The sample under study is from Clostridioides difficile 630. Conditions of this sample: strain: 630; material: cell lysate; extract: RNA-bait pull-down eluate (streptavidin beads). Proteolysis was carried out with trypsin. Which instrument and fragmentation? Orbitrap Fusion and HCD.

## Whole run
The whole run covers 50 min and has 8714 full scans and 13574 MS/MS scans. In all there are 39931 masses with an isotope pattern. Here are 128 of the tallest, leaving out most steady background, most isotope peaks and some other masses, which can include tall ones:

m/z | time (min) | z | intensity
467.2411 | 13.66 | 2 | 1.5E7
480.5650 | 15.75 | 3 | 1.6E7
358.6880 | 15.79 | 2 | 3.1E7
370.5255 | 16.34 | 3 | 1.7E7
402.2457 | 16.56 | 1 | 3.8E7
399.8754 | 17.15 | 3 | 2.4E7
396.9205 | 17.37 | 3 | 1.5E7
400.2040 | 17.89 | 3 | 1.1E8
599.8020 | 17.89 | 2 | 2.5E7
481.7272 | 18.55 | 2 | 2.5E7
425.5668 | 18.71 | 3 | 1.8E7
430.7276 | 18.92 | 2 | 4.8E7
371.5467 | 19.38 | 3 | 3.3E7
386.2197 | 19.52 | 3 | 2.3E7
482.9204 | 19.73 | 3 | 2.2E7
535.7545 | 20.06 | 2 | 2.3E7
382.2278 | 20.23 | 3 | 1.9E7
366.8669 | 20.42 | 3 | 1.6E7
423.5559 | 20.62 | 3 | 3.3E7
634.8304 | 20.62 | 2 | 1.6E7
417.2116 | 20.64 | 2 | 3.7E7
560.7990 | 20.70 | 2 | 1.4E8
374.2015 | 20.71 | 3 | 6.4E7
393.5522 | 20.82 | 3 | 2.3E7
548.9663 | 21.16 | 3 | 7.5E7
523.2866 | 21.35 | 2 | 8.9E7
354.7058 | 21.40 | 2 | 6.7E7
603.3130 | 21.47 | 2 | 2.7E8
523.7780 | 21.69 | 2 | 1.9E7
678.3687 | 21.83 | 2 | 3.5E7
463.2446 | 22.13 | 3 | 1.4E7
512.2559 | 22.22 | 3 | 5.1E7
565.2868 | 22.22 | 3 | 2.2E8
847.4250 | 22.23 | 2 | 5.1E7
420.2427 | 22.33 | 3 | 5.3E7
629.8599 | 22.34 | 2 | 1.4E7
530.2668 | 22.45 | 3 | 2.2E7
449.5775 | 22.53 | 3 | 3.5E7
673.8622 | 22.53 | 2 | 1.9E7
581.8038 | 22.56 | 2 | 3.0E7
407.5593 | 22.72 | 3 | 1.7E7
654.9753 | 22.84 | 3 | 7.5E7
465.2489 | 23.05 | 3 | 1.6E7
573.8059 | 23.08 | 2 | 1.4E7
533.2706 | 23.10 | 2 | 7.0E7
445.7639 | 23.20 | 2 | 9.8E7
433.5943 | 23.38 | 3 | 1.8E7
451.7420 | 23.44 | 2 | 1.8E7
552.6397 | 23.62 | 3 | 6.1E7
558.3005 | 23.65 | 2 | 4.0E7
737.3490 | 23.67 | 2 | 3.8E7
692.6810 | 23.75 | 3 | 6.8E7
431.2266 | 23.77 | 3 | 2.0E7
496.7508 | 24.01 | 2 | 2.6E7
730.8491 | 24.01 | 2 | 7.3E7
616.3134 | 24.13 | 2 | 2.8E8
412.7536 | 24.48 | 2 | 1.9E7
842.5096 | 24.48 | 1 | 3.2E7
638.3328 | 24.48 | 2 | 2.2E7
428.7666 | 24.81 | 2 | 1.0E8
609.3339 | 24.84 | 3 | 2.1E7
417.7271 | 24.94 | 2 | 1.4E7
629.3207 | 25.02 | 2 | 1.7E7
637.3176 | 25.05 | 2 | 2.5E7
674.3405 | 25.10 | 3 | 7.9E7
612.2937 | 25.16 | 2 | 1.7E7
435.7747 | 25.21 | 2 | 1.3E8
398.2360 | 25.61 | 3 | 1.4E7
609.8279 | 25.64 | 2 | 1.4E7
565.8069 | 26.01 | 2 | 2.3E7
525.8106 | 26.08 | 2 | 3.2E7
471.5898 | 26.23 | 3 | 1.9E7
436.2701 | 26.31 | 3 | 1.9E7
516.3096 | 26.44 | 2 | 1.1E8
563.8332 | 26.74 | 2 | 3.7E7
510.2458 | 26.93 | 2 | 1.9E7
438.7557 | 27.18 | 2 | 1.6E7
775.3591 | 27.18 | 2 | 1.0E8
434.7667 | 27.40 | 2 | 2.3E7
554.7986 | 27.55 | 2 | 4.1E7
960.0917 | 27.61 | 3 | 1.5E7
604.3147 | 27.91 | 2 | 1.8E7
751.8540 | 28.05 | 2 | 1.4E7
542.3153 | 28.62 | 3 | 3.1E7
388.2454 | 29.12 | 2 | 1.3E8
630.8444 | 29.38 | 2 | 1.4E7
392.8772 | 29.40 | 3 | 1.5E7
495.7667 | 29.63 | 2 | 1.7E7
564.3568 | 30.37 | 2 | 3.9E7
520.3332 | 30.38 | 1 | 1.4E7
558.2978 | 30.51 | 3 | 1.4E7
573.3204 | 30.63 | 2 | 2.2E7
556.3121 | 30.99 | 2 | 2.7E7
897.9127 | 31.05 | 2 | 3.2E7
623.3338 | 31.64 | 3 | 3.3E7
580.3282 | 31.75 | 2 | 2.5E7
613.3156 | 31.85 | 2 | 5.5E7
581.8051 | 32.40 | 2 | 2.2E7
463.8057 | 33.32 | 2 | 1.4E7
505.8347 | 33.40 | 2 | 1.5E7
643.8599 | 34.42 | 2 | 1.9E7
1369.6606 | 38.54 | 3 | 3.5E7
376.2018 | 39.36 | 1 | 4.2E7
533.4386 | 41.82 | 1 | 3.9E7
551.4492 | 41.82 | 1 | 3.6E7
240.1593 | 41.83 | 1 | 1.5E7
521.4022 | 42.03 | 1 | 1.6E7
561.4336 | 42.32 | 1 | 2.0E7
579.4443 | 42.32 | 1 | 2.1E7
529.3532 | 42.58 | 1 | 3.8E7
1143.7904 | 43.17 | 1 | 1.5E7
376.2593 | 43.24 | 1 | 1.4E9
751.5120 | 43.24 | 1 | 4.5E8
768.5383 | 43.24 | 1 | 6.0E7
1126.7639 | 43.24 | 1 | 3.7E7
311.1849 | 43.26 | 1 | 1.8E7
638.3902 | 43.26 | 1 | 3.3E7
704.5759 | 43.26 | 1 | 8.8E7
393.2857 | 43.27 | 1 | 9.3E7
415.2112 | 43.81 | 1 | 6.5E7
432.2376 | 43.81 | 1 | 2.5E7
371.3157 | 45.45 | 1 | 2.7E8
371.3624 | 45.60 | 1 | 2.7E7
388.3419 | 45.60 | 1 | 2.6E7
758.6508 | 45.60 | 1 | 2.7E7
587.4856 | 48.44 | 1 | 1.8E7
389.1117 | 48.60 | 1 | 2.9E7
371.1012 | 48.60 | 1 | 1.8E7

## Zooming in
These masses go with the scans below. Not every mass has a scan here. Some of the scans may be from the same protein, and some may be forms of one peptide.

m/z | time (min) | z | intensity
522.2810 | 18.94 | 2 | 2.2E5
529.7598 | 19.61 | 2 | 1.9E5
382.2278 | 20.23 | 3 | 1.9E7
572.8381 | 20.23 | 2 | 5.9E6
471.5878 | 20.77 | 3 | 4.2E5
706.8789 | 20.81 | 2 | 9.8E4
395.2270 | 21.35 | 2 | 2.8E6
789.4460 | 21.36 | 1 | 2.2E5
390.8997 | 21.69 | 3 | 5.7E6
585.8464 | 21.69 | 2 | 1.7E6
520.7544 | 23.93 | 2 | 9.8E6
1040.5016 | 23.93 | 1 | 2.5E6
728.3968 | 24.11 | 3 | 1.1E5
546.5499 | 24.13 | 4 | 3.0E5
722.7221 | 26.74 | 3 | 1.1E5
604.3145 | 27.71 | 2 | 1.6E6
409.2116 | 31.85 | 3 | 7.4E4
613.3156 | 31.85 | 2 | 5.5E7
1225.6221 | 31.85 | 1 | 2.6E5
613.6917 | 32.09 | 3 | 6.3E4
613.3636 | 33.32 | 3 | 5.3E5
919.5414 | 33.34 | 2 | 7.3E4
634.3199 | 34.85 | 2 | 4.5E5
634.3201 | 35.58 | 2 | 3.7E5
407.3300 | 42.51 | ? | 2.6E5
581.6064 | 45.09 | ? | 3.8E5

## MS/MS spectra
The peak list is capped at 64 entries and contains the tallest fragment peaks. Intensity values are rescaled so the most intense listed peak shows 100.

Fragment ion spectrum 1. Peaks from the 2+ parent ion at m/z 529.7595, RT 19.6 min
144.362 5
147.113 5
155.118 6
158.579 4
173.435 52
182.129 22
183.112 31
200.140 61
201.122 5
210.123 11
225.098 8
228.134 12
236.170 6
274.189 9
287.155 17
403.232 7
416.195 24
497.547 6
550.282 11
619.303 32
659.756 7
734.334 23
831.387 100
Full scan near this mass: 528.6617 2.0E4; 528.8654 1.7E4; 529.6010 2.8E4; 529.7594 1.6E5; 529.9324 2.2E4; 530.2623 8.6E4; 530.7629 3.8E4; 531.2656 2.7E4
Interpretation: QVPDTN(deam)EVR
Match probability: 0.95
Protein: Electron transfer flavoprotein small subunit (etfB1, Q188I4)
Ions assigned: 200.14 [a2]; 210.12 [b2-H2O]; 228.13 [b2]; 274.19 [y2]; 403.23 [y3]; 416.20 [y7(2+)]; 619.30 [y5]; 734.33 [y6]; 831.39 [y7]

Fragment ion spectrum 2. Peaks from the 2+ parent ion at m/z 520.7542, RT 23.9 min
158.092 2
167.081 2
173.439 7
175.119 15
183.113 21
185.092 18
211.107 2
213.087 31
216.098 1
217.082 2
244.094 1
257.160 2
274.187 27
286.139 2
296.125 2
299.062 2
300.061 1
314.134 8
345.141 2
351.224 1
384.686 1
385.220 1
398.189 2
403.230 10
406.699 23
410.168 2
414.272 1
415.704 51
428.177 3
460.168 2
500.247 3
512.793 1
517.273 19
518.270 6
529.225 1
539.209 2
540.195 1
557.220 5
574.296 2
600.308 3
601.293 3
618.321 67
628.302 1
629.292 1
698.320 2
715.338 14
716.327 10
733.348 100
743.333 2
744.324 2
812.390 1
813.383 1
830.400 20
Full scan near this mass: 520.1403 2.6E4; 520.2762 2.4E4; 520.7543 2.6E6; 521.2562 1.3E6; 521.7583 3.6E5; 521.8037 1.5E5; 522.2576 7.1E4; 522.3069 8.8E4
Interpretation: (pyro)-QVPDTNEVR
Match probability: 0.99
Protein: Electron transfer flavoprotein small subunit (etfB1, Q188I4)
Ions assigned: 158.09 [y1-NH3]; 175.12 [y1]; 183.11 [a2]; 185.09 [int PD-CO]; 211.11 [b2]; 213.09 [int PD]; 216.10 [int TN]; 217.08 [int DT]; 244.09 [int NE]; 257.16 [y2-NH3]; 274.19 [y2]; 296.13 [int PDT-H2O]; 314.13 [int PDT]; 345.14 [int TNE]; 385.22 [y3-H2O]; 403.23 [y3]; 406.70 [y7-H2O(2+)]; 415.70 [y7(2+)]; 428.18 [int PDTN]; 460.17 [int DTNE]; 500.25 [y4-NH3]; 517.27 [y4]; 557.22 [int PDTNE]; 600.31 [y5-H2O]; 601.29 [y5-NH3]; 618.32 [y5]; 715.34 [y6-H2O]; 716.33 [y6-NH3]; 733.35 [y6]; 812.39 [y7-H2O]; 830.40 [y7]

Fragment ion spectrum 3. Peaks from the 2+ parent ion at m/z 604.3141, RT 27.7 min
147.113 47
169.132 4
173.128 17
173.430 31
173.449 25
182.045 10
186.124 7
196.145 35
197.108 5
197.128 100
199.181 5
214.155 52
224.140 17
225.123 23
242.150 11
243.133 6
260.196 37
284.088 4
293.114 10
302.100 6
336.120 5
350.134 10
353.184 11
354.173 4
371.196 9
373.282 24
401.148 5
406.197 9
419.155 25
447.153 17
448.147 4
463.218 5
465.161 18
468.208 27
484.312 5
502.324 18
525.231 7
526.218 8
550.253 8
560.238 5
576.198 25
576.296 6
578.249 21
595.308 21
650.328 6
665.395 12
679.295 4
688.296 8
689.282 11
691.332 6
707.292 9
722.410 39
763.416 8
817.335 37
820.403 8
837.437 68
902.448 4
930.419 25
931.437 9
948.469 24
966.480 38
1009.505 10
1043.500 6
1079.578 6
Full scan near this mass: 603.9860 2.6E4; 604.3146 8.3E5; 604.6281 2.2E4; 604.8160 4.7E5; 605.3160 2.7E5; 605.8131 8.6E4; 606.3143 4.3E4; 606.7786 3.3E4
Interpretation: QLEDGYELIK
Match probability: 0.99
Protein: Electron transfer flavoprotein small subunit (etfB1, Q188I4)
Ions assigned: 147.11 [y1]; 214.16 [a2]; 224.14 [b2-H2O]; 225.12 [b2-NH3]; 242.15 [b2]; 243.13 [int LE]; 260.20 [y2]; 284.09 [int EDG-H2O]; 293.11 [int YE]; 302.10 [int EDG]; 336.12 [int DGY]; 350.13 [int GYE]; 353.18 [b3-H2O]; 371.20 [b3]; 373.28 [y3]; 406.20 [int YEL]; 463.22 [int GYEL]; 465.16 [int EDGY]; 468.21 [b4-H2O]; 484.31 [y4-H2O]; 502.32 [y4]; 525.23 [b5-H2O]; 526.22 [b5-NH3]; 595.31 [p-H2O(2+)]; 688.30 [b6-H2O]; 689.28 [b6-NH3]; 722.41 [y6]; 817.34 [b7-H2O]; 820.40 [y7-NH3]; 837.44 [y7]; 930.42 [b8-H2O]; 948.47 [y8-H2O]; 966.48 [y8]; 1043.50 [b9-H2O]

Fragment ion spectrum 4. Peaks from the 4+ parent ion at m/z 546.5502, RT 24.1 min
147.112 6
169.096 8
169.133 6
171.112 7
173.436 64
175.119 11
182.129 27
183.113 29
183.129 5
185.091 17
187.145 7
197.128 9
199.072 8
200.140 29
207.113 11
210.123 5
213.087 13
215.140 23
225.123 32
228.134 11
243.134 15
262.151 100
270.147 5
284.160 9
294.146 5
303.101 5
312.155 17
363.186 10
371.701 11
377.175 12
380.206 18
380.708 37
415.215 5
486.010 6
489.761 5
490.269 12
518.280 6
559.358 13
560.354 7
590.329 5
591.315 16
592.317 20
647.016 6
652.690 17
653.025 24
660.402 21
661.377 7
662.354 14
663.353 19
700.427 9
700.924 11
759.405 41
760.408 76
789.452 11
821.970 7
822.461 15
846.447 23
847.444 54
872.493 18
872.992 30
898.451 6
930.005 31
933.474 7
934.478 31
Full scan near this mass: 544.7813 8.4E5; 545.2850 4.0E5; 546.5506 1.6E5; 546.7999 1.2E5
Interpretation: QVPDTNEVRINKETGTLIR
Match probability: 0.99
Protein: Electron transfer flavoprotein small subunit (etfB1, Q188I4)
Ions assigned: 175.12 [y1]; 200.14 [a2]; 210.12 [b2-H2O]; 228.13 [b2]; 559.36 [y5]; 652.69 [y17(3+)]; 653.03 [y17(3+)+i]; 660.40 [y6]; 700.43 [y12(2+)]; 700.92 [y12(2+)+i]; 789.45 [y7]; 821.97 [y14(2+)]; 872.49 [y15(2+)]; 872.99 [y15(2+)+i]; 930.01 [y16(2+)]

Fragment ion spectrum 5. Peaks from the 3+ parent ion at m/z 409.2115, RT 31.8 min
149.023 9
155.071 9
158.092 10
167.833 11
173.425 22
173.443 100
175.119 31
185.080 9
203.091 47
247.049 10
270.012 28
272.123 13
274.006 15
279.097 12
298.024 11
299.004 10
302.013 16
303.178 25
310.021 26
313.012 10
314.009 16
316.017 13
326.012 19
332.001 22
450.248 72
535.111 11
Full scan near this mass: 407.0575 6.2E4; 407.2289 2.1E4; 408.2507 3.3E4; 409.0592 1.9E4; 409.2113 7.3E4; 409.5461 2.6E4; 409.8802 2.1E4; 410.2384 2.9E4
Interpretation: VGDYDIIFAGR
Match probability: 0.90
Protein: Electron transfer flavoprotein small subunit (etfB1, Q188I4)
Ions assigned: 158.09 [y1-NH3]; 175.12 [y1]; 272.12 [b3]; 303.18 [y3]; 450.25 [y4]

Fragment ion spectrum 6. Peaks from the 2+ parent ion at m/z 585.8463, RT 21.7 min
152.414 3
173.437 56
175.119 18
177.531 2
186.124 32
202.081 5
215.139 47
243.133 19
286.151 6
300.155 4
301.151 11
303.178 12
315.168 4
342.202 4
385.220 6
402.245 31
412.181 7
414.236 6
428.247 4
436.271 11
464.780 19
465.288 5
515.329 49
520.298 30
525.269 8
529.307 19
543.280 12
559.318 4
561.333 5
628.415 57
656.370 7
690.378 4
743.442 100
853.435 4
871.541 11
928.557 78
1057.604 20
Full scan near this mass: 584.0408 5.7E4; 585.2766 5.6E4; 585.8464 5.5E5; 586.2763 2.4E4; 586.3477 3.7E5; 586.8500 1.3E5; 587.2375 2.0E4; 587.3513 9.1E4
Interpretation: IEGKDIIVQR
Match probability: 0.99
Protein: Electron transfer flavoprotein small subunit (etfB1, Q188I4)
Ions assigned: 175.12 [y1]; 186.12 [int GK]; 215.14 [a2]; 243.13 [b2]; 286.15 [y2-NH3]; 300.16 [b3]; 301.15 [int GKD]; 303.18 [y2]; 315.17 [int EGK]; 342.20 [int DII]; 385.22 [b7(2+)]; 402.25 [y3]; 414.24 [int GKDI]; 428.25 [b4]; 436.27 [y7(2+)]; 464.78 [y8(2+)]; 515.33 [y4]; 520.30 [y9-H2O(2+)]; 525.27 [b5-H2O]; 529.31 [y9(2+)]; 543.28 [b5]; 628.42 [y5]; 656.37 [b6]; 743.44 [y6]; 871.54 [y7]; 928.56 [y8]; 1057.60 [y9]

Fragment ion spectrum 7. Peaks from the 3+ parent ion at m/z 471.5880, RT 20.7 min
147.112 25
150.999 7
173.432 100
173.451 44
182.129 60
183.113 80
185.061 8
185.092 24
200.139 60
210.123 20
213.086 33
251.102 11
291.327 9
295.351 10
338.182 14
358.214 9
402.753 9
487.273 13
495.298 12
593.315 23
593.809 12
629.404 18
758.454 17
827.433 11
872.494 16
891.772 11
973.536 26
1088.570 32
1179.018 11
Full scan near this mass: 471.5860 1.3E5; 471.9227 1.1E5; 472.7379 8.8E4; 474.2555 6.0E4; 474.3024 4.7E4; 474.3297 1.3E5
Compared with scan 1, this peptide measures about 354.24 Da heavier. Shifted by that mass, divided by the ion's charge: scan 1's y5 to 973.54 (y8 here), y6 to 1088.57 (y9 here), y7(2+) to 593.32 (y10(2+) here).
Interpretation: QVPDTNEVRINK
Match probability: 0.99
Protein: Electron transfer flavoprotein small subunit (etfB1, Q188I4)
Ions assigned: 147.11 [y1]; 200.14 [a2]; 210.12 [b2-H2O]; 487.27 [y8(2+)]; 593.32 [y10(2+)]; 629.40 [y5]; 758.45 [y6]; 872.49 [y7]; 973.54 [y8]; 1088.57 [y9]

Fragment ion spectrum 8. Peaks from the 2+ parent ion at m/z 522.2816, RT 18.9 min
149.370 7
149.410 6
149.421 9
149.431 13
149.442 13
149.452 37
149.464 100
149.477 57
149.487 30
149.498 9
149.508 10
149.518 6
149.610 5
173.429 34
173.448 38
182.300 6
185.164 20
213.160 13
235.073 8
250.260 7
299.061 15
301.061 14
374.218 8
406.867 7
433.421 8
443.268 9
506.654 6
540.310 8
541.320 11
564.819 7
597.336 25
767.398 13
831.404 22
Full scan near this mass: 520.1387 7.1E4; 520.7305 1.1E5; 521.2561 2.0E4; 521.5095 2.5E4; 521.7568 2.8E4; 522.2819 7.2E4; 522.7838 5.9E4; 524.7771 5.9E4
Interpretation: VISM(ox)GPPQAK
Match probability: 0.85
Lower-ranked matches: anything else, 0.15
Protein: a variant or close relative of Electron transfer flavoprotein small subunit (etfB1, Q188I4)
Ions assigned: 185.16 [a2]; 213.16 [b2]; 540.31 [y5]; 597.34 [y6]; 831.40 [y8]

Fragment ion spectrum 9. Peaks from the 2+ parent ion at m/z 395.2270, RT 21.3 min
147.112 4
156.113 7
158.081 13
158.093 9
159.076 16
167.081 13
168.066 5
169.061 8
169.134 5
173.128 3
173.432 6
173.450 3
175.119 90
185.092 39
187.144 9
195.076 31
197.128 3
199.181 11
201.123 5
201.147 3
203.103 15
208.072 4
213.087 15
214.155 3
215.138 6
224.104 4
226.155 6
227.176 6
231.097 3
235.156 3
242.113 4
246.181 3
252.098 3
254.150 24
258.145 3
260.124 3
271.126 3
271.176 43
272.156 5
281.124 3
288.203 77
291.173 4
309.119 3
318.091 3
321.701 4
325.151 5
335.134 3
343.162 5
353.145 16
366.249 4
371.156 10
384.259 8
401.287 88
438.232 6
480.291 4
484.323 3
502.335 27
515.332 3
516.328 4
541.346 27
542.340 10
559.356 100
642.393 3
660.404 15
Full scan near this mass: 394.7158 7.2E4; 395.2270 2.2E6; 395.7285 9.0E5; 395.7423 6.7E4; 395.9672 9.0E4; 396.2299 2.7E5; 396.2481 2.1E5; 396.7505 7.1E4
Compared with scan 4, this peptide measures about 1393.73 Da lighter. Recurring here: that scan's y1, y5 and y6.
Interpretation: ETGTLIR
Match probability: 0.99
Protein: Electron transfer flavoprotein small subunit (etfB1, Q188I4)
Ions assigned: 158.09 [y1-NH3]; 159.08 [int TG]; 175.12 [y1]; 187.14 [int TL-CO]; 197.13 [int TL-H2O]; 199.18 [int LI-CO]; 203.10 [a2]; 213.09 [b2-H2O]; 215.14 [int TL]; 227.18 [int LI]; 231.10 [b2]; 260.12 [a3]; 271.18 [y2-NH3]; 288.20 [y2]; 321.70 [y6-H2O(2+)]; 371.16 [b4-H2O]; 384.26 [y3-NH3]; 401.29 [y3]; 484.32 [y4-H2O]; 502.34 [y4]; 541.35 [y5-H2O]; 559.36 [y5]; 642.39 [y6-H2O]; 660.40 [y6]

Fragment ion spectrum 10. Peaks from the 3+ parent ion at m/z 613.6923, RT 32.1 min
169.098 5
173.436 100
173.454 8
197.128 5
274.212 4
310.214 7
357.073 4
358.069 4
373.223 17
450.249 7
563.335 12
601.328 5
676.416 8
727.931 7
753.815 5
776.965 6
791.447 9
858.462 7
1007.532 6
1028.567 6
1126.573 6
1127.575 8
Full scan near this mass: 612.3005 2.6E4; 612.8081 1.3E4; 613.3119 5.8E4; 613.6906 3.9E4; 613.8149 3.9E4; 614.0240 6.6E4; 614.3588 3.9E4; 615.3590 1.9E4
Interpretation: VSTPVLLTAVKELN(deam)TPR
Match probability: 0.90
Protein: Electron transfer flavoprotein small subunit (etfB1, Q188I4)
Ions assigned: 169.10 [b2-H2O]; 310.21 [int PVL]; 373.22 [y3]; 601.33 [y5]; 676.42 [b13(2+)]; 727.93 [y13(2+)]; 858.46 [y7]; 1028.57 [y9]

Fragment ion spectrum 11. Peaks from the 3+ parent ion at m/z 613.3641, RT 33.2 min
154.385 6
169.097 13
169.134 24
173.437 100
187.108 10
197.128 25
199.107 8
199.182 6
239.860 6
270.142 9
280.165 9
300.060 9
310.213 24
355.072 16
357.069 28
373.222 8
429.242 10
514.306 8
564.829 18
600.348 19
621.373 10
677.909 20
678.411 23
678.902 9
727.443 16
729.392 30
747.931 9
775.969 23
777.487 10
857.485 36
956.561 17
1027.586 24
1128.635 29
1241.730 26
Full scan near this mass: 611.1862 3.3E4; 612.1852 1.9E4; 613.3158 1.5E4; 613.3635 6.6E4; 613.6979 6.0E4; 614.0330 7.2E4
Against scan 10, this peptide measures about 0.98 Da lighter. The peaks in common include scan 10's y3. Moved by the same mass, divided by the ion's charge: that scan's y5 to 600.35, y7 to 857.49, y9 to 1027.59, y13(2+) to 727.44.
Interpretation: VSTPVLLTAVKELNTPR
Match probability: 0.99
Protein: Electron transfer flavoprotein small subunit (etfB1, Q188I4)
Ions assigned: 169.10 [b2-H2O]; 169.13 [int PV-CO]; 187.11 [b2]; 197.13 [int PV]; 199.11 [int TP]; 270.14 [b3-H2O]; 310.21 [int PVL]; 373.22 [y3]; 429.24 [y7(2+)]; 514.31 [y9(2+)]; 564.83 [y10(2+)]; 600.35 [y5]; 621.37 [y11(2+)]; 677.91 [y12(2+)]; 678.41 [y12(2+)+i]; 727.44 [y13(2+)]; 729.39 [y6]; 775.97 [y14(2+)]; 857.49 [y7]; 956.56 [y8]; 1027.59 [y9]; 1128.64 [y10]; 1241.73 [y11]

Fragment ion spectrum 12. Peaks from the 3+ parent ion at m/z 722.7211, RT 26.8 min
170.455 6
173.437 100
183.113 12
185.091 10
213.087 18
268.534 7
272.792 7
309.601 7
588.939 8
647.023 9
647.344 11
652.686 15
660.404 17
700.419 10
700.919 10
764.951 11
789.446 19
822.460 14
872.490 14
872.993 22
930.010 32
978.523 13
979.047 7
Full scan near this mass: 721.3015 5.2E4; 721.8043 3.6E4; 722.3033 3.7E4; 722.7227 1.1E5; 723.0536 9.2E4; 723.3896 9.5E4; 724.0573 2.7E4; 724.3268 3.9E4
Compared with scan 4, this peptide measures about 17.03 Da lighter. Shared peaks include scan 4's y6, y7, y12(2+), y15(2+), y16(2+) and y17(3+).
Interpretation: (pyro)-QVPDTNEVRINKETGTLIR
Match probability: 0.90
Protein: Electron transfer flavoprotein small subunit (etfB1, Q188I4)
Ions assigned: 183.11 [a2]; 652.69 [y17(3+)]; 660.40 [y6]; 700.42 [y12(2+)]; 700.92 [y12(2+)+i]; 764.95 [y13(2+)]; 789.45 [y7]; 872.49 [y15(2+)]; 872.99 [y15(2+)+i]; 930.01 [y16(2+)]; 978.52 [y17(2+)]

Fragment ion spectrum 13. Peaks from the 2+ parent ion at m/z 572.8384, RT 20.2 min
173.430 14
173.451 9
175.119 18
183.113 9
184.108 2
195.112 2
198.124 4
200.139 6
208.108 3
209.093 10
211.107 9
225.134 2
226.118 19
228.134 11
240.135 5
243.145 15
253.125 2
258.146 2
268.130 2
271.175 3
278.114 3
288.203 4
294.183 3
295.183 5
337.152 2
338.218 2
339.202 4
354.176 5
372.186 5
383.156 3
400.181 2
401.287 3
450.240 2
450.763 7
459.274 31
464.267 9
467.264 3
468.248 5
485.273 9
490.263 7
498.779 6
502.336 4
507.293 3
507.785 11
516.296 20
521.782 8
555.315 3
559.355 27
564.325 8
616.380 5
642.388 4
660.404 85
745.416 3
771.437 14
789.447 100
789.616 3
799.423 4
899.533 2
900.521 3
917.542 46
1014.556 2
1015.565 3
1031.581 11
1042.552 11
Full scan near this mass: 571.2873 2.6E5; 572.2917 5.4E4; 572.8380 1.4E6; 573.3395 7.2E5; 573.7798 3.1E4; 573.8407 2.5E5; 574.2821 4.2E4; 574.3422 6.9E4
Compared with scan 9, the neutral mass is about 355.22 Da heavier. Shared peaks include scan 9's y1, y2, y3, y4, y5 and y6.
Interpretation: INKETGTLIR
Match probability: 0.99
Protein: Electron transfer flavoprotein small subunit (etfB1, Q188I4)
Ions assigned: 175.12 [y1]; 200.14 [a2]; 211.11 [b2-NH3]; 228.13 [b2]; 240.14 [int KE-H2O]; 243.15 [int NK]; 258.15 [int KE]; 271.18 [y2-NH3]; 288.20 [y2]; 338.22 [b3-H2O]; 339.20 [b3-NH3]; 354.18 [int NKE-H2O]; 372.19 [int NKE]; 401.29 [y3]; 450.76 [y8-NH3(2+)]; 459.27 [y8(2+)]; 467.26 [b4-H2O]; 468.25 [b4-NH3]; 485.27 [b4]; 502.34 [y4]; 507.29 [y9-H2O(2+)]; 507.79 [y9-NH3(2+)]; 516.30 [y9(2+)]; 559.36 [y5]; 564.33 [p-NH3(2+)]; 642.39 [y6-H2O]; 660.40 [y6]; 771.44 [y7-H2O]; 789.45 [y7]; 899.53 [y8-H2O]; 900.52 [y8-NH3]; 917.54 [y8]; 1014.56 [y9-NH3]; 1031.58 [y9]

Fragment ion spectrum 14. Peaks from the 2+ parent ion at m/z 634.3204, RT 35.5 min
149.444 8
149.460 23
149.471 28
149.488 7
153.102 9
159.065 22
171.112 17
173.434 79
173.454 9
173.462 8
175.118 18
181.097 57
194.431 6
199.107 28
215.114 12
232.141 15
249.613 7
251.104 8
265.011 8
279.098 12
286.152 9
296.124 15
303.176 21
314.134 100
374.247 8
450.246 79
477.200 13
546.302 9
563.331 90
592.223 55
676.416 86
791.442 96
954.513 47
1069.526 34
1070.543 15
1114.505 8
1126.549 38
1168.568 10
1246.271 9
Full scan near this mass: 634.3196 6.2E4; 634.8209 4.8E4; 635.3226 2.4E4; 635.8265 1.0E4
Relative to scan 5, this peptide measures about 42.01 Da heavier. Shared peaks include that scan's y1, y3 and y4. Moved by the same mass: that scan's b3 to 314.13.
Interpretation: (ac)-VGDYDIIFAGR
Match probability: 0.90
Protein: Electron transfer flavoprotein small subunit (etfB1, Q188I4)
Ions assigned: 171.11 [a2]; 175.12 [y1]; 181.10 [b2-H2O]; 199.11 [b2]; 215.11 [y2-NH3]; 232.14 [y2]; 251.10 [int DY-CO]; 279.10 [int DY]; 286.15 [y3-NH3]; 296.12 [b3-H2O]; 303.18 [y3]; 314.13 [b3]; 450.25 [y4]; 477.20 [b4]; 546.30 [y5-NH3]; 563.33 [y5]; 592.22 [b5]; 676.42 [y6]; 791.44 [y7]; 954.51 [y8]; 1069.53 [y9]; 1126.55 [y10]

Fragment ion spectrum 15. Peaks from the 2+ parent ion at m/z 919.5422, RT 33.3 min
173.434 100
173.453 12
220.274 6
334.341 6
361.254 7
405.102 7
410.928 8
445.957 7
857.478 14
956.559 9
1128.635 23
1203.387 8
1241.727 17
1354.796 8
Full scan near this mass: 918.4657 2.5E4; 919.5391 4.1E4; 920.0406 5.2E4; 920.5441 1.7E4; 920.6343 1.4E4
Same neutral mass as scan 11, in a different charge state and at about the same time. Recurring here: scan 11's y7, y8, y10 and y11.
Interpretation: VSTPVLLTAVKELNTPR
Match probability: 0.90
Protein: Electron transfer flavoprotein small subunit (etfB1, Q188I4)
Ions assigned: 857.48 [y7]; 956.56 [y8]; 1128.64 [y10]; 1241.73 [y11]; 1354.80 [y12]

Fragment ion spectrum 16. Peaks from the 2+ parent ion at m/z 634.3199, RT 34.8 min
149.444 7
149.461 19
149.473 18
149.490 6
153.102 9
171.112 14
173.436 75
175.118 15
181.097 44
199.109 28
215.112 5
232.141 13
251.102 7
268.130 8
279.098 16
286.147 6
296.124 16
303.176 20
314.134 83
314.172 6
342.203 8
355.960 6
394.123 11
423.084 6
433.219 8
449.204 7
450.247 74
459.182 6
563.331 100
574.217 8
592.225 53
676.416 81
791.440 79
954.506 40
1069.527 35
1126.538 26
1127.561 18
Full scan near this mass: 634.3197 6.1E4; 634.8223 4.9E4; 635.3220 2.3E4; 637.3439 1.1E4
Same precursor as scan 14. Shared peaks include that scan's y3, y4, y5, y6, y7, y8, y9 and y10.
Interpretation: (ac)-VGDYDIIFAGR
Match probability: 0.85
Lower-ranked matches: anything else, 0.15
Protein: Electron transfer flavoprotein small subunit (etfB1, Q188I4)
Ions assigned: 171.11 [a2]; 175.12 [y1]; 181.10 [b2-H2O]; 199.11 [b2]; 215.11 [y2-NH3]; 232.14 [y2]; 251.10 [int DY-CO]; 279.10 [int DY]; 286.15 [y3-NH3]; 296.12 [b3-H2O]; 303.18 [y3]; 314.13 [b3]; 342.20 [int DII]; 394.12 [int DYD]; 433.22 [y4-NH3]; 450.25 [y4]; 459.18 [b4-H2O]; 563.33 [y5]; 574.22 [b5-H2O]; 592.23 [b5]; 676.42 [y6]; 791.44 [y7]; 954.51 [y8]; 1069.53 [y9]; 1126.54 [y10]

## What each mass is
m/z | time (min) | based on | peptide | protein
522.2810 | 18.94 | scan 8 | VISM(ox)GPPQAK | a variant or close relative of etfB1
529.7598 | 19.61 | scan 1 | QVPDTN(deam)EVR | etfB1
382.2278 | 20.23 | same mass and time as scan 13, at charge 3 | INKETGTLIR | etfB1
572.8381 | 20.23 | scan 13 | INKETGTLIR | etfB1
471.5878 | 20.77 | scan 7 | QVPDTNEVRINK | etfB1
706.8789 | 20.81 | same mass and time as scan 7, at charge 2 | QVPDTNEVRINK | etfB1
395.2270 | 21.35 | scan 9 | ETGTLIR | etfB1
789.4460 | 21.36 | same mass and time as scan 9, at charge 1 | ETGTLIR | etfB1
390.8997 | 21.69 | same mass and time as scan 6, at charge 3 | IEGKDIIVQR | etfB1
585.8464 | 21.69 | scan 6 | IEGKDIIVQR | etfB1
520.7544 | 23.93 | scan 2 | (pyro)-QVPDTNEVR | etfB1
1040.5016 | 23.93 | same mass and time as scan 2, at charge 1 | (pyro)-QVPDTNEVR | etfB1
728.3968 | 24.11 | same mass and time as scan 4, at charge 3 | QVPDTNEVRINKETGTLIR | etfB1
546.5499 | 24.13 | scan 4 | QVPDTNEVRINKETGTLIR | etfB1
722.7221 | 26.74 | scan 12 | (pyro)-QVPDTNEVRINKETGTLIR | etfB1
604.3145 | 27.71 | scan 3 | QLEDGYELIK | etfB1
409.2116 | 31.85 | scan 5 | VGDYDIIFAGR | etfB1
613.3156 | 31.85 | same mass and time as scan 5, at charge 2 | VGDYDIIFAGR | etfB1
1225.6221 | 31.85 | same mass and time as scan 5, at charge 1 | VGDYDIIFAGR | etfB1
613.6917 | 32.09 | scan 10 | VSTPVLLTAVKELN(deam)TPR | etfB1
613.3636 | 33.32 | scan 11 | VSTPVLLTAVKELNTPR | etfB1
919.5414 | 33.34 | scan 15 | VSTPVLLTAVKELNTPR | etfB1
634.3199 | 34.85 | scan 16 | (ac)-VGDYDIIFAGR | etfB1
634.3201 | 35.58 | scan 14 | (ac)-VGDYDIIFAGR | etfB1
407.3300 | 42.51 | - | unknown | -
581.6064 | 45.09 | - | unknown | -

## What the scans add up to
- Scans 1, 2, 3, 4, 5, 6, 7, 8, 9, 10, 11, 12, 13, 14, 15 and 16: 10 peptides of Electron transfer flavoprotein small subunit (etfB1, Q188I4) or of its close relatives.